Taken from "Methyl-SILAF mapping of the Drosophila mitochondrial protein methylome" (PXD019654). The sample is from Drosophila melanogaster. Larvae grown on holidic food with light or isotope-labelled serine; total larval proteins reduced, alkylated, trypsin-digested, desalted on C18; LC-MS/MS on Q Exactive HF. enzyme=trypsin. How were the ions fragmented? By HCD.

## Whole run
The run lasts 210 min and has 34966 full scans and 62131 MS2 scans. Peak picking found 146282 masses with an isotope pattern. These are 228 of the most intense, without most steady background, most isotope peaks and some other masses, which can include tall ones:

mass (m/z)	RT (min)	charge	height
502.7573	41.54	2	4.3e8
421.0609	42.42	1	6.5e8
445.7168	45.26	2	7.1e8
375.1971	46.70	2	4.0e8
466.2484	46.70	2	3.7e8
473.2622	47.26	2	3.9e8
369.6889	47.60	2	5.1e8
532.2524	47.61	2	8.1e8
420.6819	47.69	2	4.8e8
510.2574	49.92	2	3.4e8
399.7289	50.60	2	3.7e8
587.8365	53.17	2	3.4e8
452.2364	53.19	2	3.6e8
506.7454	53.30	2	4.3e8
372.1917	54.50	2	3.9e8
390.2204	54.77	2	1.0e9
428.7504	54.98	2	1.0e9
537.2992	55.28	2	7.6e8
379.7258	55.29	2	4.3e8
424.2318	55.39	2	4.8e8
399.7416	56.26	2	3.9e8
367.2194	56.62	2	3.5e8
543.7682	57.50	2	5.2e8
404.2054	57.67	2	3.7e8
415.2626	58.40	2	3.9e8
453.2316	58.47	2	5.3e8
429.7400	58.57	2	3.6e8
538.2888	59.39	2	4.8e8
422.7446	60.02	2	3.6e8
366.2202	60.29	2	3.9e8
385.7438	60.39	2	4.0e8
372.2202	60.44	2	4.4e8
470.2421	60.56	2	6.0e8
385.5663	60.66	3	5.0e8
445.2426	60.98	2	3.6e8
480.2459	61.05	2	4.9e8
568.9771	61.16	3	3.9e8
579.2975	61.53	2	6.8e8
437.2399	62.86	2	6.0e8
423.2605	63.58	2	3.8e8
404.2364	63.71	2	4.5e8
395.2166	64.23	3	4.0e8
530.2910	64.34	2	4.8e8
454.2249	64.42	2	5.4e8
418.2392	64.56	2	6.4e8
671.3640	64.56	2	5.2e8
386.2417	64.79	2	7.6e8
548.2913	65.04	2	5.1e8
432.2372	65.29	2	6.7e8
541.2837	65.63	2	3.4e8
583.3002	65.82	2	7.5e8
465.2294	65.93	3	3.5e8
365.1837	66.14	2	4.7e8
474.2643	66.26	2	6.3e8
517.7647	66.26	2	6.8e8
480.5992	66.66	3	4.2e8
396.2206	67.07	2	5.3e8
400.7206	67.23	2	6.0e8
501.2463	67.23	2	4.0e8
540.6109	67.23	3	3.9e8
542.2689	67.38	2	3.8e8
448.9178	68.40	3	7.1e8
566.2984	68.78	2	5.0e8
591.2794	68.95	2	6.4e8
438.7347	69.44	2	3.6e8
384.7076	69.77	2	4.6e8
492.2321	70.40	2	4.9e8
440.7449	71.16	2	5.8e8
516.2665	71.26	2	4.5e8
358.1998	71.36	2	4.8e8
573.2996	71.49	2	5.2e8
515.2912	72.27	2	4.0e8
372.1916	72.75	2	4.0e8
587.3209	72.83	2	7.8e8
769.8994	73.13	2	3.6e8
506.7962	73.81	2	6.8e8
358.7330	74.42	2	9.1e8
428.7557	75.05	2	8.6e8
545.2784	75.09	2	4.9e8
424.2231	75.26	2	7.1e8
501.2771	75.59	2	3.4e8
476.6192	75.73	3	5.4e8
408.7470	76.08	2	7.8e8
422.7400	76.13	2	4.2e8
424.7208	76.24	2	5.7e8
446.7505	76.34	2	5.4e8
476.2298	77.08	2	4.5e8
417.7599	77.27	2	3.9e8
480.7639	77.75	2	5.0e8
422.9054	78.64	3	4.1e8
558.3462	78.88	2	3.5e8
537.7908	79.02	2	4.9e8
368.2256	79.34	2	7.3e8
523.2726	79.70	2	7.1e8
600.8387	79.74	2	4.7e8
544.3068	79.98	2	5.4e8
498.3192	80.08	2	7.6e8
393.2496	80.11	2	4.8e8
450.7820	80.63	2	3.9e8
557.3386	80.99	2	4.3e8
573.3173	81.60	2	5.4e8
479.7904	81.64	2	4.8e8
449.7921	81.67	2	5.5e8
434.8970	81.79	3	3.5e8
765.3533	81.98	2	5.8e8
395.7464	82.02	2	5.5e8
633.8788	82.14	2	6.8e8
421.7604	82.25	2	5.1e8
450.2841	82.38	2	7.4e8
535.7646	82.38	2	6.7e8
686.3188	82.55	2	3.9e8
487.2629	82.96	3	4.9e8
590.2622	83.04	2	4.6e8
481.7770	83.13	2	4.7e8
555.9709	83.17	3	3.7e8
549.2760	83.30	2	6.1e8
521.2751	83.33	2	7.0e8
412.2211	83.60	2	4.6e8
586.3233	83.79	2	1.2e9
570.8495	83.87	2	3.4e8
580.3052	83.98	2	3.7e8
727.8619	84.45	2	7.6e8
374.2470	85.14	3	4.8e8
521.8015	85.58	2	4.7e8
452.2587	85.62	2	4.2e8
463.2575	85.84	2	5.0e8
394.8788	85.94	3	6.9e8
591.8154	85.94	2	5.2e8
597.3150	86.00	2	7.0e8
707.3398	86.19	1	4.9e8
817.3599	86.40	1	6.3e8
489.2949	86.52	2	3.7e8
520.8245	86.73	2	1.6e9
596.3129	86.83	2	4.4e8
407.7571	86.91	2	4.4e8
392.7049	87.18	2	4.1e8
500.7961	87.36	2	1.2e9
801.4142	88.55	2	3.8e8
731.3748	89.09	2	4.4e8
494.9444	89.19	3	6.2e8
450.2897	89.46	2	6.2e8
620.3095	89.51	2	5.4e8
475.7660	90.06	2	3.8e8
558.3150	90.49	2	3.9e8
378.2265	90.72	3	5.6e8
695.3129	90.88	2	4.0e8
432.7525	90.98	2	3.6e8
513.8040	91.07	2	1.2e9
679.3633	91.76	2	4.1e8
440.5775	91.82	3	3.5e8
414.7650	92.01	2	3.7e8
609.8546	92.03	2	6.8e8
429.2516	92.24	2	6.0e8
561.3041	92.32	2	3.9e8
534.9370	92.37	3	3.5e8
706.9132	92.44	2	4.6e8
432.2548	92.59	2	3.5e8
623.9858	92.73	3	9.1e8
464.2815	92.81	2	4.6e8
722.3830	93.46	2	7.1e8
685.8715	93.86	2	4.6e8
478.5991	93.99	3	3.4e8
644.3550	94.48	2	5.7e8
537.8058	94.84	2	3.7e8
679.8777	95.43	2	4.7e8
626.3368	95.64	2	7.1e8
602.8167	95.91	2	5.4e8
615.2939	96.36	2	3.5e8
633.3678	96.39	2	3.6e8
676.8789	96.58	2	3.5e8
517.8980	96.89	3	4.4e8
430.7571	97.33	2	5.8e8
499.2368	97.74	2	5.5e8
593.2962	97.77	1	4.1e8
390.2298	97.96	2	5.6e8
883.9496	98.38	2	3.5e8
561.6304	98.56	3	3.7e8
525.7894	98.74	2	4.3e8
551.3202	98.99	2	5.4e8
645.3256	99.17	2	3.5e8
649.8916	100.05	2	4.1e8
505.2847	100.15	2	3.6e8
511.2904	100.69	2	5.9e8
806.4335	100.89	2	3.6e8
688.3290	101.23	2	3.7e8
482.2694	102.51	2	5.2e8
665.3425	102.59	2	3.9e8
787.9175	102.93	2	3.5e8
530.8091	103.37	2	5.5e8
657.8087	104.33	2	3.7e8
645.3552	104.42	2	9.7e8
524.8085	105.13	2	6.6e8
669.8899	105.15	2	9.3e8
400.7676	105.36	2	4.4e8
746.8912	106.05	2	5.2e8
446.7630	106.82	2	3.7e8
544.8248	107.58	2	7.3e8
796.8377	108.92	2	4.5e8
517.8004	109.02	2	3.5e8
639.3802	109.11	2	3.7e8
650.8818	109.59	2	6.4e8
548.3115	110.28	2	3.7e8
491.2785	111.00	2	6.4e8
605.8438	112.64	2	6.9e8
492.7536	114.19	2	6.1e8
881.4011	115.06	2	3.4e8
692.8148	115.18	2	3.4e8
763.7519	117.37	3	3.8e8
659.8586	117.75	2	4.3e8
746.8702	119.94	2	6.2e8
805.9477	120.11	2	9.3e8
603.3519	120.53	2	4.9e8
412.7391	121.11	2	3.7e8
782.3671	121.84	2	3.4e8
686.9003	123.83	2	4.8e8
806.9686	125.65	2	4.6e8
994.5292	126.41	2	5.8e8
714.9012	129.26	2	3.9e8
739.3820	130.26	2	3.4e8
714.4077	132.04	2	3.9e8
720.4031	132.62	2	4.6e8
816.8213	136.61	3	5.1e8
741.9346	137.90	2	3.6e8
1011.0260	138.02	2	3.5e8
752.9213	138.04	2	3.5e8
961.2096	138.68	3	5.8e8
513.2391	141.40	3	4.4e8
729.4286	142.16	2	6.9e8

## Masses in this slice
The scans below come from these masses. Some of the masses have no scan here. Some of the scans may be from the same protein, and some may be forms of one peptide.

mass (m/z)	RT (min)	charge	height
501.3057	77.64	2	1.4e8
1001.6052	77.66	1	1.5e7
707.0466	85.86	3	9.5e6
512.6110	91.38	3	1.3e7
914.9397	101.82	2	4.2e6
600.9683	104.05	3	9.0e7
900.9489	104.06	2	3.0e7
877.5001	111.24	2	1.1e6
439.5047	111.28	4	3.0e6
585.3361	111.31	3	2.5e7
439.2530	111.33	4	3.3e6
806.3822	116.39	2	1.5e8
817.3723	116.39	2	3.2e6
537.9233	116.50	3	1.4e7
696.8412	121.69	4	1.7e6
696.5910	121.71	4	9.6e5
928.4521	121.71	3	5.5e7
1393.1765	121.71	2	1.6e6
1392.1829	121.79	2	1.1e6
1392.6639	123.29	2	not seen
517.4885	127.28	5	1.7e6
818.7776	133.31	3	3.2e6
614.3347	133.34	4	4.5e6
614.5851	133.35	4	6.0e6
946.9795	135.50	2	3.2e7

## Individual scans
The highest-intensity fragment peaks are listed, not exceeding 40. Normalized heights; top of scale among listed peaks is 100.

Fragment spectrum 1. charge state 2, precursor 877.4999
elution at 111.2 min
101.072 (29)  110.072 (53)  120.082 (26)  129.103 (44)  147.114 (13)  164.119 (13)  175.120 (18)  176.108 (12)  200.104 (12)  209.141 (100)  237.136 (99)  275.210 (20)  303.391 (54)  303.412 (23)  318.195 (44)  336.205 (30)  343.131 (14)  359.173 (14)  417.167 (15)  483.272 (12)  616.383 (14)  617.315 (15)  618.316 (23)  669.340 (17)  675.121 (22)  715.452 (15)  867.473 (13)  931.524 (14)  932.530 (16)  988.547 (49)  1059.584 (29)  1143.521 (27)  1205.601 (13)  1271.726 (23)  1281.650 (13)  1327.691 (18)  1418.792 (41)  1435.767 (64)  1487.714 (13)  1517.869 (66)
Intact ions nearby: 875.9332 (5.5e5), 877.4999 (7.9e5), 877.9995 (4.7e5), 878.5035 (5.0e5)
Sequence: HVVFGEVVEGLDVVKK - 99%
Source protein: Peptidyl-prolyl cis-trans isomerase (Cyp1, P25007)
Peaks accounted for: imm H = 110.072, imm F = 120.082, y1-H2O = 129.103, y1 = 147.114, a2 = 209.141, b2 = 237.136, y2 = 275.210, b3-H2O = 318.195, b3 = 336.205, b4 = 483.272, b6 = 669.340, b8 = 867.473, y12 = 1271.726, b12 = 1281.650, y13 = 1418.792, y14 = 1517.869

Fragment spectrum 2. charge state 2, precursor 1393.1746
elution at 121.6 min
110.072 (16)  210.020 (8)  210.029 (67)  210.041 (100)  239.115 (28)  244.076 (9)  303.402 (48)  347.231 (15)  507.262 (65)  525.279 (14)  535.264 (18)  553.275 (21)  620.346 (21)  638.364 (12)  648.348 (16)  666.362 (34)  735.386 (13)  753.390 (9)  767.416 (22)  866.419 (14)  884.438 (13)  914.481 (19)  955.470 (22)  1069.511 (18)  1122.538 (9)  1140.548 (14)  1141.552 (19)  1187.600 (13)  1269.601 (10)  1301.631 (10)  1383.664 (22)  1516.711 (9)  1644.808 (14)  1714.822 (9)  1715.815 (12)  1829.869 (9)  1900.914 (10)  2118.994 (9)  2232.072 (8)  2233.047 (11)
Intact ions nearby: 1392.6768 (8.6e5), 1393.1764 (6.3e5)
Sequence: HTGSGILSMANAGANTN[Deamidated]GSQFFIC[Carbamidomethyl]TVK with an M+1 precursor - 60%; HTGSGILSMANAGANTNGSQ[Deamidated]FFIC[Carbamidomethyl]TVK with an M+1 precursor - 25%
Source protein: Peptidyl-prolyl cis-trans isomerase (Cyp1, P25007)
Fragments explained for the first candidate: imm H = 110.072, b2 = 239.115, y3 = 347.231, y4 = 507.262, a6 = 525.279, b6-H2O = 535.264, b6 = 553.275, y5 = 620.346, a7 = 638.364, b7-H2O = 648.348, b7 = 666.362, b8-H2O = 735.386, b8 = 753.390, y6 = 767.416, b9-H2O = 866.419, b9 = 884.438, y7 = 914.481, b10 = 955.470, b11 = 1069.511, b12-H2O = 1122.538, b12 = 1140.548, b12 13C = 1141.552, y11 = 1301.631, precursor-H2O^2+ = 1383.664, y13 = 1516.711, y15 = 1644.808, y16 = 1715.815, y17 = 1829.869, y18 = 1900.914, y20 = 2118.994, y21 = 2232.072

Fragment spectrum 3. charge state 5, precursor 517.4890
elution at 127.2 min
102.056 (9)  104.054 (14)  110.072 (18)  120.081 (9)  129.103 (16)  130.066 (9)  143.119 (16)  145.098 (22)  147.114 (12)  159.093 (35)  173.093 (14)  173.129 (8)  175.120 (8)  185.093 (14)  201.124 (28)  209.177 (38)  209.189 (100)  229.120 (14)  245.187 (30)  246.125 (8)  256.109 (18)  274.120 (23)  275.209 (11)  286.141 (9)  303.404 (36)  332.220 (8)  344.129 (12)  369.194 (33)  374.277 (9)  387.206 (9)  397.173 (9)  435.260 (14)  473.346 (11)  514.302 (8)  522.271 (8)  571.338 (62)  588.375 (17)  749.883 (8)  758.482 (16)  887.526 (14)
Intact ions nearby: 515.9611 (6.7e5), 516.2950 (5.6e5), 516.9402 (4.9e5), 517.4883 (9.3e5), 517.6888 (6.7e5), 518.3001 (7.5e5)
Sequence: TAWLDNKHVVFGEVVEGLDVVKK with an M+1 precursor - 85%; none of these - 15%
Source protein: Peptidyl-prolyl cis-trans isomerase (Cyp1, P25007)
Peaks accounted for: imm E = 102.056, imm H = 110.072, imm F = 120.081, y1-H2O = 129.103, a2 = 145.098, y1 = 147.114, imm W = 159.093, b2 = 173.093, y2 = 275.209, int GEV = 286.141, y3 = 374.277, y8-H2O^2+ = 435.260, y4 = 473.346, y5 = 588.375, y7 = 758.482, y8 = 887.526

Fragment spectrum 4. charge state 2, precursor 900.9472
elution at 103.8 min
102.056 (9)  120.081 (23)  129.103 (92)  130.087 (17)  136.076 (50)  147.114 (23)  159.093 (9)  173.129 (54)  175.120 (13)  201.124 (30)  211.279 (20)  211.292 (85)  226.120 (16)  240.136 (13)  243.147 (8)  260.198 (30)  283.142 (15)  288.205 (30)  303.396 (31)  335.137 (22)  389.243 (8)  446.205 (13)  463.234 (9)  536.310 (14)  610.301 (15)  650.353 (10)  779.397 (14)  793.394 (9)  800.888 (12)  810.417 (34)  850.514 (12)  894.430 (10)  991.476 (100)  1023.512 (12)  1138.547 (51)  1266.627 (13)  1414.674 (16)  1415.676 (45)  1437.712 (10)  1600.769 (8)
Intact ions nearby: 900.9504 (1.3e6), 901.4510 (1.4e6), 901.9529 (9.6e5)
Sequence: SIYGNKFPDENFELK - 99%
Source protein: Peptidyl-prolyl cis-trans isomerase (Cyp1, P25007)
Peaks accounted for: imm E = 102.056, imm F = 120.081, y1-H2O = 129.103, y1-NH3 = 130.087, imm Y = 136.076, y1 = 147.114, a2 = 173.129, b2 = 201.124, int NK = 243.147, y2 = 260.198, int YGN = 335.137, y3 = 389.243, int YGNK = 463.234, y4 = 536.310, y5 = 650.353, y6 = 779.397, b7-NH3 = 793.394, y13^2+ = 800.888, b7 = 810.417, y7 = 894.430, y8 = 991.476, y9 = 1138.547, y12 = 1437.712, y13 = 1600.769

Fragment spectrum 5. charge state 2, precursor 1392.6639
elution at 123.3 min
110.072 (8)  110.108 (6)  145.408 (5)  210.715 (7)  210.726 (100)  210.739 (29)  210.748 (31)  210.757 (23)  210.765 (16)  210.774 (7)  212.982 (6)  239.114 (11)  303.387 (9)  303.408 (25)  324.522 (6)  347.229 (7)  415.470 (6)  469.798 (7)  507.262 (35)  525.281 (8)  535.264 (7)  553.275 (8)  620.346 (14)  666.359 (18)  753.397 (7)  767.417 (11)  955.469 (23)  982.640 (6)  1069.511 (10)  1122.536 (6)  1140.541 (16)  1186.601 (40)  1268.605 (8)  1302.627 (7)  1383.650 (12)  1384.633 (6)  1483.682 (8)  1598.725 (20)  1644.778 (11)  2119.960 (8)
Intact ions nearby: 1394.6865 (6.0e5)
Sequence: HTGSGILSMANAGANTN[Deamidated]GSQFFIC[Carbamidomethyl]TVK - 95%
Source protein: Peptidyl-prolyl cis-trans isomerase (Cyp1, P25007)
Peaks accounted for: imm H = 110.072, b2 = 239.114, y3 = 347.229, y4 = 507.262, a6 = 525.281, b6-H2O = 535.264, b6 = 553.275, y5 = 620.346, b7 = 666.359, b8 = 753.397, y6 = 767.417, b10 = 955.469, b11 = 1069.511, b12-H2O = 1122.536, b12 = 1140.541, y10 = 1186.601, b14 = 1268.605, precursor-H2O^2+ = 1383.650, b16 = 1483.682, b17 = 1598.725, y15 = 1644.778

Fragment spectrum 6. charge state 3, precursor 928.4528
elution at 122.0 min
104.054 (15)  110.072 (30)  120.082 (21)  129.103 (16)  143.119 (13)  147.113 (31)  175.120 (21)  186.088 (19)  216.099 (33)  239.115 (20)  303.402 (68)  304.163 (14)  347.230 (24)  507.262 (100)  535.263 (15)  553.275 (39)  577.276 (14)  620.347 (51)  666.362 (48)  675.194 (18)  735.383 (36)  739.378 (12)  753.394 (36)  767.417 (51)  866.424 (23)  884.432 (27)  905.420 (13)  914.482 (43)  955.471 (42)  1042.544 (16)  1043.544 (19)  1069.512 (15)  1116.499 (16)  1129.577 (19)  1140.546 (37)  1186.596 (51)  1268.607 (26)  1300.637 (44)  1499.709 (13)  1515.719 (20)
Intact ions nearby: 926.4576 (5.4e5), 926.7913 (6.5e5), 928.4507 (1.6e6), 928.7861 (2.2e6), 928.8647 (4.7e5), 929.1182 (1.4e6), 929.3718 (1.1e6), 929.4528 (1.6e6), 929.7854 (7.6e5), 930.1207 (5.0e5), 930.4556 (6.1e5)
Against scan 5, the neutral mass is about 0.98 Da lighter. The peaks in common include scan 5's b11, b12, b14, y3, y4, y5, y6 and y10.
Sequence: HTGSGILSMANAGANTNGSQFFIC[Carbamidomethyl]TVK - 99%
Source protein: Peptidyl-prolyl cis-trans isomerase (Cyp1, P25007)
Peaks accounted for: imm M = 104.054, imm H = 110.072, imm F = 120.082, y1-H2O = 129.103, y1 = 147.113, int AN = 186.088, int NT = 216.099, b2 = 239.115, y3 = 347.230, y4 = 507.262, b11^2+ = 535.263, b6 = 553.275, y5 = 620.347, b7 = 666.362, b8-H2O = 735.383, b8 = 753.394, y6 = 767.417, b9-H2O = 866.424, b9 = 884.432, y7 = 914.482, b10 = 955.471, y8 = 1042.544, y8 13C = 1043.544, b11 = 1069.512, y9 = 1129.577, b12 = 1140.546, y10 = 1186.596, b14 = 1268.607, y11 = 1300.637, y13 = 1515.719

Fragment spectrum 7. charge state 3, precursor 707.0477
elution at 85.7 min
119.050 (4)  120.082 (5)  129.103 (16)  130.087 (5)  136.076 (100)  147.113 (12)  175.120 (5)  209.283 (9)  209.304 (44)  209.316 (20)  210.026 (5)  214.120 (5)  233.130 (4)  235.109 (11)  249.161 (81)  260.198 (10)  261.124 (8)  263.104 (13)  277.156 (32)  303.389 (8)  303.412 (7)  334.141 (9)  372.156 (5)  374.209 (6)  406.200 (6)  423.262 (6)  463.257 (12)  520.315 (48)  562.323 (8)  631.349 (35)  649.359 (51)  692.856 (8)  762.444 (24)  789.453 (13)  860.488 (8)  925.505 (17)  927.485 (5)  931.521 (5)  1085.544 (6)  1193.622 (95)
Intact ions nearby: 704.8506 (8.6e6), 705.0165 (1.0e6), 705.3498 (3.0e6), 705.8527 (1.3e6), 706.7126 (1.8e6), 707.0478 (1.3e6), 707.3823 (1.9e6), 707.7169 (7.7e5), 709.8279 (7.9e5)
Sequence: none found

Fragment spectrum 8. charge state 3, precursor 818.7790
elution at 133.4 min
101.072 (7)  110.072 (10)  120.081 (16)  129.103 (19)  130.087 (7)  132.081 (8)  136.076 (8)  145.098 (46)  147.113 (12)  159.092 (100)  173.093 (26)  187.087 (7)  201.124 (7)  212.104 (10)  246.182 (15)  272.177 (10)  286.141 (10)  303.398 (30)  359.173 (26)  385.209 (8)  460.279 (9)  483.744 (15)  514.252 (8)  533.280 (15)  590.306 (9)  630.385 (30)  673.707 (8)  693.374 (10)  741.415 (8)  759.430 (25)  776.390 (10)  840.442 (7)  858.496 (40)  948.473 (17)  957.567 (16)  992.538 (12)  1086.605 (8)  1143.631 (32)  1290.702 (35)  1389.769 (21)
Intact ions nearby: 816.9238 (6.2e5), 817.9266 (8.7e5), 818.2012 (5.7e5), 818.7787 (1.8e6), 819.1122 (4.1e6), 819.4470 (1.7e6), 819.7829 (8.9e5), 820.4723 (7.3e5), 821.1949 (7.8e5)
Sequence: TAWLDNKHVVFGEVVEGLDVVK - 99%
Source protein: Peptidyl-prolyl cis-trans isomerase (Cyp1, P25007)
Peaks accounted for: imm H = 110.072, imm F = 120.081, y1-H2O = 129.103, y1-NH3 = 130.087, a2 = 145.098, y1 = 147.113, imm W = 159.092, b2 = 173.093, y2 = 246.182, int GEV = 286.141, b3 = 359.173, int GEVV = 385.209, y4 = 460.279, b8^2+ = 483.744, b9^2+ = 533.280, y6 = 630.385, y7-H2O = 741.415, y7 = 759.430, y8 = 858.496, b8-H2O = 948.473, y9 = 957.567, y10 = 1086.605, y11 = 1143.631, y12 = 1290.702, y13 = 1389.769

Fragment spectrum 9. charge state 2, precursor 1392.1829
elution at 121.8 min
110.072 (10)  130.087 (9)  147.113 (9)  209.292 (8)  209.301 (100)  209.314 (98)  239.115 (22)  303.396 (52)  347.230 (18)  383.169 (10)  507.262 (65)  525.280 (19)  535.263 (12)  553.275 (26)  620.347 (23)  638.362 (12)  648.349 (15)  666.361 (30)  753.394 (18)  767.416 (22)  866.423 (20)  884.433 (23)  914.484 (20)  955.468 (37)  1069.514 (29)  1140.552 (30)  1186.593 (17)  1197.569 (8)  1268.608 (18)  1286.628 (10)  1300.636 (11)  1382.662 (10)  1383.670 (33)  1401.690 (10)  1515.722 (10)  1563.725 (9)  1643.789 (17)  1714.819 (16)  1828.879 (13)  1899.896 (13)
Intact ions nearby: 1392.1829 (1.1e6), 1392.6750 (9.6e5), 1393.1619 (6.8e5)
The same neutral mass as scan 6, at another charge and at about the same time. The peaks in common include that scan's y3, y4, y5, y6, y7, y10, y11 and y13.
Sequence: HTGSGILSMANAGANTNGSQFFIC[Carbamidomethyl]TVK - 90%
Source protein: Peptidyl-prolyl cis-trans isomerase (Cyp1, P25007)
Peaks accounted for: imm H = 110.072, y1-NH3 = 130.087, y1 = 147.113, b2 = 239.115, y3 = 347.230, b4 = 383.169, y4 = 507.262, a6 = 525.280, b6-H2O = 535.263, b6 = 553.275, y5 = 620.347, a7 = 638.362, b7-H2O = 648.349, b7 = 666.361, b8 = 753.394, y6 = 767.416, b9-H2O = 866.423, b9 = 884.433, y7 = 914.484, b10 = 955.468, b11 = 1069.514, b12 = 1140.552, y10 = 1186.593, b13 = 1197.569, b14 = 1268.608, y11 = 1300.636, b15 = 1382.662, precursor-NH3^2+ = 1383.670, y12 = 1401.690, y13 = 1515.722, y15 = 1643.789, y16 = 1714.819, y17 = 1828.879, y18 = 1899.896

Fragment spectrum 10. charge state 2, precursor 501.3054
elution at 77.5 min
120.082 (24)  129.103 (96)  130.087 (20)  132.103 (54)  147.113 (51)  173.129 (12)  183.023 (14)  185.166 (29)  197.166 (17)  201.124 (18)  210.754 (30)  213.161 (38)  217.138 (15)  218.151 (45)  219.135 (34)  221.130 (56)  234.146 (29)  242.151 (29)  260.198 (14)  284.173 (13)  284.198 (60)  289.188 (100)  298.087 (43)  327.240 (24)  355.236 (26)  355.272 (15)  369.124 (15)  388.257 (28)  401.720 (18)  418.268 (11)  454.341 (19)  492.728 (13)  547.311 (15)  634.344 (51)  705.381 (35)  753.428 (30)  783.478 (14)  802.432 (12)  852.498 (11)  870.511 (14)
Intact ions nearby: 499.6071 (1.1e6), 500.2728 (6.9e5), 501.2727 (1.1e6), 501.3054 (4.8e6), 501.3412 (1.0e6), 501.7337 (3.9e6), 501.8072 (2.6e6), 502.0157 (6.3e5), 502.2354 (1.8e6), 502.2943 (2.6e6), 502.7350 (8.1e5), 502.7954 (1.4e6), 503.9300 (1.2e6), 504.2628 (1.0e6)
Sequence: KIIVANSGSL - 90%
Source protein: Peptidyl-prolyl cis-trans isomerase (Cyp1, P25007)
Peaks accounted for: y1 = 132.103, y2-H2O = 201.124, y2 = 219.135, b3 = 355.272, b4 = 454.341, b8 = 783.478, b9-H2O = 852.498, b9 = 870.511

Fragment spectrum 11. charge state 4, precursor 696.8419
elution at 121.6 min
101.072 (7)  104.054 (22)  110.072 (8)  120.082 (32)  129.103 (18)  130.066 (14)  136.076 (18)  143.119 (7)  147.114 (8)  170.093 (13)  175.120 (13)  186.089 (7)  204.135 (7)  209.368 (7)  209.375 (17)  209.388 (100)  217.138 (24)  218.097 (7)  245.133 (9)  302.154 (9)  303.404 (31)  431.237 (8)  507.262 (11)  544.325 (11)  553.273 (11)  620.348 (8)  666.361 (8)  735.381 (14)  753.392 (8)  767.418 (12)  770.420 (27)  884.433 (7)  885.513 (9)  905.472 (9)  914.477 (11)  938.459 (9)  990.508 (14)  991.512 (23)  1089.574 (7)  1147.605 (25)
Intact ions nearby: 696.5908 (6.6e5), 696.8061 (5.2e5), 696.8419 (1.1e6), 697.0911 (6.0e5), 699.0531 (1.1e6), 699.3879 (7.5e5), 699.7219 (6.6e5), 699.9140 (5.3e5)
Sequence: HTGSGILSMANAGANTNGSQFFIC[Carbamidomethyl]TVK with an M+1 precursor - 80%; none of these - 20%
Source protein: Peptidyl-prolyl cis-trans isomerase (Cyp1, P25007), if the peptide is right
Peaks accounted for: imm Q = 101.072, imm M = 104.054, imm H = 110.072, imm F = 120.082, y1-H2O = 129.103, y1 = 147.114, y4-H2O^2+ = 245.133, y4 = 507.262, b6 = 553.273, y5 = 620.348, b7 = 666.361, b8-H2O = 735.381, b8 = 753.392, y6 = 767.418, b9 = 884.433, y7 = 914.477

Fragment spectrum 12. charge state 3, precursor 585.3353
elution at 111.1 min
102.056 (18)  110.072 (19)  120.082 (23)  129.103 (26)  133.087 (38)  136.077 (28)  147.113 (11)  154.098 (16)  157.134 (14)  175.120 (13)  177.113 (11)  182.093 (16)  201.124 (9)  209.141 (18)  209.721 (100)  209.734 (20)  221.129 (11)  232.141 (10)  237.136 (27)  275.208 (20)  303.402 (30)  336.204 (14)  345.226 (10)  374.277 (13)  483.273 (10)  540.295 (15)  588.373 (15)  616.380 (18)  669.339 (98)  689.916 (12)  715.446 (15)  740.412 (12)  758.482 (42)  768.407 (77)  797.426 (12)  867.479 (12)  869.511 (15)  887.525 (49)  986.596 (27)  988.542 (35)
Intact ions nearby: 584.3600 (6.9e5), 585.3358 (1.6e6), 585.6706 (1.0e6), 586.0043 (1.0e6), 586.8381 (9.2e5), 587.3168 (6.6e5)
Same neutral mass as scan 1, in a different charge state and at about the same time. The peaks in common include that scan's b2, b3, b4, b6, b8, y1 and y2.
Sequence: HVVFGEVVEGLDVVKK - 99%
Source protein: Peptidyl-prolyl cis-trans isomerase (Cyp1, P25007)
Peaks accounted for: imm E = 102.056, imm H = 110.072, imm F = 120.082, y1-H2O = 129.103, y1 = 147.113, a2 = 209.141, b2 = 237.136, y2 = 275.208, b3 = 336.204, y3 = 374.277, b4 = 483.273, b5 = 540.295, y5 = 588.373, b6 = 669.339, a7 = 740.412, y7 = 758.482, b7 = 768.407, b8 = 867.479, y8-H2O = 869.511, y8 = 887.525, y9 = 986.596

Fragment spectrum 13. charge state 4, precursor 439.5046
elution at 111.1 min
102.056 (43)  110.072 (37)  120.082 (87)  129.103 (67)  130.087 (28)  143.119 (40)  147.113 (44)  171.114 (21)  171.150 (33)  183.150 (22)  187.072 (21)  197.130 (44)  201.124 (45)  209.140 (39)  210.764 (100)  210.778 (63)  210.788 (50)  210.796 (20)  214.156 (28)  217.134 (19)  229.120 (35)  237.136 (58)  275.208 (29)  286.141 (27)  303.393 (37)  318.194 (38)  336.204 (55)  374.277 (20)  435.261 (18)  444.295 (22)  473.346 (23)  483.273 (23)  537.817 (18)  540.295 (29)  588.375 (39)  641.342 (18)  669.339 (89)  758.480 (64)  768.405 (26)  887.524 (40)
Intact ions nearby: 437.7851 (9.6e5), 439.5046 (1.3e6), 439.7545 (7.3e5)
Sequence: HVVFGEVVEGLDVVKK with an M+1 precursor - 99%
Source protein: Peptidyl-prolyl cis-trans isomerase (Cyp1, P25007)
Peaks accounted for: imm E = 102.056, imm H = 110.072, imm F = 120.082, y1-H2O = 129.103, y1-NH3 = 130.087, int GL-CO = 143.119, y1 = 147.113, int GL = 171.114, int GE = 187.072, int EV-CO = 201.124, a2 = 209.140, int EV = 229.120, b2 = 237.136, y2 = 275.208, int GEV = 286.141, b3-H2O = 318.194, b3 = 336.204, y3 = 374.277, y8-H2O^2+ = 435.261, y4 = 473.346, b4 = 483.273, b5 = 540.295, y5 = 588.375, a6 = 641.342, b6 = 669.339, y7 = 758.480, b7 = 768.405, y8 = 887.524

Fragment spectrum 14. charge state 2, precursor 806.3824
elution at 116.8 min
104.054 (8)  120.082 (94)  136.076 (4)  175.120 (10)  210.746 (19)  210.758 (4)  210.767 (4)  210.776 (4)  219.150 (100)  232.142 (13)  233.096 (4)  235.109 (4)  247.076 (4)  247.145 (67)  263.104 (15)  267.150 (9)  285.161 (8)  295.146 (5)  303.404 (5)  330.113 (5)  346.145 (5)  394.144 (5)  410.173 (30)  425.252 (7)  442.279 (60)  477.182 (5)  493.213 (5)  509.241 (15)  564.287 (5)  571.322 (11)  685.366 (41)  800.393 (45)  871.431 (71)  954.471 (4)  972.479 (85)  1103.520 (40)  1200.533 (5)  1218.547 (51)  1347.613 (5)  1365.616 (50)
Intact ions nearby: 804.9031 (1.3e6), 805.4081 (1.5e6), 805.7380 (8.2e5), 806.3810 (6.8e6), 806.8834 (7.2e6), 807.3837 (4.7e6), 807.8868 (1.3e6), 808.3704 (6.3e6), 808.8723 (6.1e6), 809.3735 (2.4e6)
Sequence: VFFDMTADNEPLGR - 99%
Source protein: Peptidyl-prolyl cis-trans isomerase (Cyp1, P25007)
Peaks accounted for: imm M = 104.054, imm F = 120.082, y1 = 175.120, a2 = 219.150, y2 = 232.142, int MT = 233.096, int FD-CO = 235.109, int DM = 247.076, b2 = 247.145, int FD = 263.104, int FF-CO = 267.150, int FF = 295.146, int FDM = 394.144, int FFD = 410.173, y4-NH3 = 425.252, y4 = 442.279, b4 = 509.241, y5 = 571.322, y6 = 685.366, y7 = 800.393, y8 = 871.431, y9-H2O = 954.471, y9 = 972.479, y10 = 1103.520, y11-H2O = 1200.533, y11 = 1218.547, y12-H2O = 1347.613, y12 = 1365.616

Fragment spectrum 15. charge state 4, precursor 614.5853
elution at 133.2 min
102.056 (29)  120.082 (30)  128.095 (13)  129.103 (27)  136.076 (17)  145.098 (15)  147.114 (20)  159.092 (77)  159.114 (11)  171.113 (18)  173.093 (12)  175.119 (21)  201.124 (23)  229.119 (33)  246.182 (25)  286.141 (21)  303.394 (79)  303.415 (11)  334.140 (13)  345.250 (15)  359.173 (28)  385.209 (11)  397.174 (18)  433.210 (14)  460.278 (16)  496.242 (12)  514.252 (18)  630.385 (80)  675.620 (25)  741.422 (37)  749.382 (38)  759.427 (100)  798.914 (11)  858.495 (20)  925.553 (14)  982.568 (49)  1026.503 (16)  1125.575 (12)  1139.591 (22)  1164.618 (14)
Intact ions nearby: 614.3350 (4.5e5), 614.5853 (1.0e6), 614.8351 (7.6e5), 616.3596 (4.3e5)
Sequence: TAWLDNKHVVFGEVVEGLDVVK with an M+1 precursor - 99%
Source protein: Peptidyl-prolyl cis-trans isomerase (Cyp1, P25007)
Peaks accounted for: imm E = 102.056, imm F = 120.082, y1-H2O = 129.103, a2 = 145.098, y1 = 147.114, imm W = 159.092, int GL = 171.113, b2 = 173.093, int LD-CO = 201.124, int LD = 229.119, y2 = 246.182, int GEV = 286.141, int FGE = 334.140, y3 = 345.250, b3 = 359.173, int GEVV = 385.209, int VFGE = 433.210, y4 = 460.278, y6 = 630.385, y7-H2O = 741.422, b13^2+ = 749.382, y7 = 759.427, b14^2+ = 798.914, y8 = 858.495, b10 = 1164.618

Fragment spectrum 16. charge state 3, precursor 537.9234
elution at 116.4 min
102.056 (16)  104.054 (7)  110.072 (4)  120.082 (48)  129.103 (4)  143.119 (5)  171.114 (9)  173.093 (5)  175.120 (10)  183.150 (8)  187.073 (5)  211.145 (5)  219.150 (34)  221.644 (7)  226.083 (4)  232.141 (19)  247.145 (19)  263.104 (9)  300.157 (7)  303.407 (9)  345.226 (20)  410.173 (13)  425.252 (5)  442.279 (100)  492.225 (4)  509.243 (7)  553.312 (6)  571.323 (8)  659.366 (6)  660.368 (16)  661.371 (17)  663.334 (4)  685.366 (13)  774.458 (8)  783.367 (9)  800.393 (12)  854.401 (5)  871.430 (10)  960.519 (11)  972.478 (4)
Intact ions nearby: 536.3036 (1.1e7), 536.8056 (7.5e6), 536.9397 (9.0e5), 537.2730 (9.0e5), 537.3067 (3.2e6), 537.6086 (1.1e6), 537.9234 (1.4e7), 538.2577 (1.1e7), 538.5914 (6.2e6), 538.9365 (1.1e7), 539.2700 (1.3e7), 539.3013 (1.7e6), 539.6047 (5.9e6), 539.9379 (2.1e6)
Same neutral mass as scan 14, in a different charge state and at about the same time. The peaks in common include that scan's y1, y2, y4, y5, y6, y7, y8 and y9.
Sequence: VFFDMTADNEPLGR - 99%
Source protein: Peptidyl-prolyl cis-trans isomerase (Cyp1, P25007)
Peaks accounted for: imm E = 102.056, imm M = 104.054, imm F = 120.082, int LG-CO = 143.119, int LG = 171.114, int TA = 173.093, y1 = 175.120, int PL-CO = 183.150, int AD = 187.073, int PL = 211.145, a2 = 219.150, y4^2+ = 221.644, y2 = 232.141, b2 = 247.145, int FD = 263.104, y3 = 345.226, int FFD = 410.173, y4-NH3 = 425.252, y4 = 442.279, b4 = 509.243, y5-H2O = 553.312, y5 = 571.323, y6 = 685.366, y7-NH3 = 783.367, y7 = 800.393, y8-NH3 = 854.401, y8 = 871.430, y9 = 972.478

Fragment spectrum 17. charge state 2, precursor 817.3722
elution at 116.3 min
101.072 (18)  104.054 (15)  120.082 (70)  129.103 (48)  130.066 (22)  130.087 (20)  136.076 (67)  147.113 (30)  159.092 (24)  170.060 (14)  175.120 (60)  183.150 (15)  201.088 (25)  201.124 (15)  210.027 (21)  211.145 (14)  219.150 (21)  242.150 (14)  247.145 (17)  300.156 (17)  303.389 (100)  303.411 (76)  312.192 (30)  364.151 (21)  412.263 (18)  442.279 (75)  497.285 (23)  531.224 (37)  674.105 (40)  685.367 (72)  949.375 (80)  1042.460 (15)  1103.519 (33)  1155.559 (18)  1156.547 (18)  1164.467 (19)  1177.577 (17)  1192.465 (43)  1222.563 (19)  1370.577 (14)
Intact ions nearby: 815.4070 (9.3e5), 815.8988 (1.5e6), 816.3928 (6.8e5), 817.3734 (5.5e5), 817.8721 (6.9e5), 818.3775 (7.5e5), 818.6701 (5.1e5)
Sequence: VFFDMTADNEPLGR plus a sodium ion in place of a proton (+21.982 Da), site not determined - 40%; none of these - 60%
Source protein: Peptidyl-prolyl cis-trans isomerase (Cyp1, P25007), if the peptide is right
Peaks accounted for: imm M = 104.054, imm F = 120.082, y1 = 175.120, int PL-CO = 183.150, int PL = 211.145, a2 = 219.150, b2 = 247.145, y4 = 442.279, b4 = 531.224, y6 = 685.367, b8 = 949.375, y10 = 1103.519, a10 = 1164.467, b10 = 1192.465, y12-NH3 = 1370.577

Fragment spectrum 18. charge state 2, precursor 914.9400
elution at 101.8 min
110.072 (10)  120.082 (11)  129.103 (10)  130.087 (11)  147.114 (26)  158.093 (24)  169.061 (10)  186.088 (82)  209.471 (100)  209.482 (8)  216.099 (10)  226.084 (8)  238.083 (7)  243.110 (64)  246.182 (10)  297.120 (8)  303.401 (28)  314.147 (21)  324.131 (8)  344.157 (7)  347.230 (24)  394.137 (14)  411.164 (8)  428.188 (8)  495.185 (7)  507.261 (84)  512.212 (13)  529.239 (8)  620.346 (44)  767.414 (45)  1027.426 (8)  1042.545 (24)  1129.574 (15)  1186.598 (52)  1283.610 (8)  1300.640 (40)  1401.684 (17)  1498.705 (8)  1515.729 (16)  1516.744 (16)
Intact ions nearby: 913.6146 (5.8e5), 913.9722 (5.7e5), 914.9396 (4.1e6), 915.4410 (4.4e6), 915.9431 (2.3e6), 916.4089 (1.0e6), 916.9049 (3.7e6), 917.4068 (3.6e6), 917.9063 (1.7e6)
Against scan 6, this peptide measures about 954.47 Da lighter. Recurring here: that scan's y4, y5, y6, y8, y9, y10, y11 and y13.
Sequence: NAGANTNGSQFFIC[Carbamidomethyl]TVK - 99%
Source protein: Peptidyl-prolyl cis-trans isomerase (Cyp1, P25007)
Peaks accounted for: imm F = 120.082, y1-H2O = 129.103, y1-NH3 = 130.087, y1 = 147.114, a2 = 158.093, b2-NH3 = 169.061, b2 = 186.088, int NT = 216.099, b3-NH3 = 226.084, b3 = 243.110, y2 = 246.182, b4-NH3 = 297.120, b4 = 314.147, int GANT = 344.157, y3 = 347.230, b5-NH3 = 411.164, b5 = 428.188, y4 = 507.261, b6-NH3 = 512.212, b6 = 529.239, y5 = 620.346, y6 = 767.414, y8 = 1042.545, y9 = 1129.574, y10 = 1186.598, y11-NH3 = 1283.610, y11 = 1300.640, y12 = 1401.684, y13-NH3 = 1498.705, y13 = 1515.729, y13 13C = 1516.744

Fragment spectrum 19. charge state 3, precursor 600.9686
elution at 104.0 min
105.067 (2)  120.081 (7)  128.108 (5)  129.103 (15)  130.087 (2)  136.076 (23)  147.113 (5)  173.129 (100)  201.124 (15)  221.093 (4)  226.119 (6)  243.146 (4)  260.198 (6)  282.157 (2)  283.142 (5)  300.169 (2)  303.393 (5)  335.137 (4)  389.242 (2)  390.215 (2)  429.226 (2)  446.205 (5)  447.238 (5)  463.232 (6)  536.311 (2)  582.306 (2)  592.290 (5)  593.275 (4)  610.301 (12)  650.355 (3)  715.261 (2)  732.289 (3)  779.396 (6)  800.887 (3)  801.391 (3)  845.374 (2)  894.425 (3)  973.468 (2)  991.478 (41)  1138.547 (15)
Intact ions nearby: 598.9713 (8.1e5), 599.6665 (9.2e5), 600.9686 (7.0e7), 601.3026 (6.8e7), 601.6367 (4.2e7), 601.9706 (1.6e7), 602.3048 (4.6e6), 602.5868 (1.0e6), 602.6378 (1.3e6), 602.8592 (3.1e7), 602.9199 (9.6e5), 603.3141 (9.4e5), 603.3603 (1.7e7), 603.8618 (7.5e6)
The same neutral mass as scan 4, in a different charge state and at about the same time. Recurring here: scan 4's y3, y4, y5, y6, y7, y8, y9 and y13^2+.
Sequence: SIYGNKFPDENFELK - 99%
Source protein: Peptidyl-prolyl cis-trans isomerase (Cyp1, P25007)
Peaks accounted for: imm F = 120.081, y1-H2O = 129.103, y1-NH3 = 130.087, imm Y = 136.076, y1 = 147.113, a2 = 173.129, b2 = 201.124, int YG = 221.093, int NK = 243.146, y2 = 260.198, int GNK = 300.169, int YGN = 335.137, y3 = 389.242, int NKF = 390.215, int GNKF = 447.238, int YGNK = 463.232, y4 = 536.311, y5 = 650.355, int PDENFE = 732.289, y6 = 779.396, y13^2+ = 800.887, y13^2+ 13C = 801.391, y7 = 894.425, y8-H2O = 973.468, y8 = 991.478, y9 = 1138.547

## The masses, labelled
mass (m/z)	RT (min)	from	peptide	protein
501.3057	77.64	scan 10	KIIVANSGSL	Cyp1
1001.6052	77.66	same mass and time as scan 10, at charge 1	KIIVANSGSL	Cyp1
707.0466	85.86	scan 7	unknown	-
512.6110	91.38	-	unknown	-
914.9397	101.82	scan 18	NAGANTNGSQFFIC[Carbamidomethyl]TVK	Cyp1
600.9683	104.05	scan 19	SIYGNKFPDENFELK	Cyp1
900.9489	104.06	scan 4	SIYGNKFPDENFELK	Cyp1
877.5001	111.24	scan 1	HVVFGEVVEGLDVVKK	Cyp1
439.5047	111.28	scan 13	HVVFGEVVEGLDVVKK with an M+1 precursor	Cyp1
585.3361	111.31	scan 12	HVVFGEVVEGLDVVKK	Cyp1
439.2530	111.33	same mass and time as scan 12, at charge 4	HVVFGEVVEGLDVVKK	Cyp1
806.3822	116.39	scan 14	VFFDMTADNEPLGR	Cyp1
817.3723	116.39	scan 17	VFFDMTADNEPLGR + a sodium ion in place of a proton (+21.982 Da) (site open) (only a guess)	Cyp1, if the peptide is right
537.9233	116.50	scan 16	VFFDMTADNEPLGR	Cyp1
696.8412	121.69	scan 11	HTGSGILSMANAGANTNGSQFFIC[Carbamidomethyl]TVK with an M+1 precursor (uncertain)	Cyp1, if the peptide is right
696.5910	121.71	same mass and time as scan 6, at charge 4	HTGSGILSMANAGANTNGSQFFIC[Carbamidomethyl]TVK	Cyp1
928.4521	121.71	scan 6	HTGSGILSMANAGANTNGSQFFIC[Carbamidomethyl]TVK	Cyp1
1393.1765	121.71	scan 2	HTGSGILSMANAGANTN[Deamidated]GSQFFIC[Carbamidomethyl]TVK with an M+1 precursor (uncertain)	Cyp1
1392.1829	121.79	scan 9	HTGSGILSMANAGANTNGSQFFIC[Carbamidomethyl]TVK	Cyp1
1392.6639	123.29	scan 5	HTGSGILSMANAGANTN[Deamidated]GSQFFIC[Carbamidomethyl]TVK	Cyp1
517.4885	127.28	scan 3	TAWLDNKHVVFGEVVEGLDVVKK with an M+1 precursor	Cyp1
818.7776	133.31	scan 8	TAWLDNKHVVFGEVVEGLDVVK	Cyp1
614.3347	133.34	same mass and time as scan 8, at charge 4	TAWLDNKHVVFGEVVEGLDVVK	Cyp1
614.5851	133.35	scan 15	TAWLDNKHVVFGEVVEGLDVVK with an M+1 precursor	Cyp1
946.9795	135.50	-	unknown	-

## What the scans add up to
- Scans 1, 2, 3, 4, 5, 6, 8, 9, 10, 12, 13, 14, 15, 16, 18 and 19: 8 peptides of Peptidyl-prolyl cis-trans isomerase (Cyp1, P25007). These scans cover residues 69-82, 140-204 and 218-227 of its 227 residues. Scans 11 and 17 may belong here too.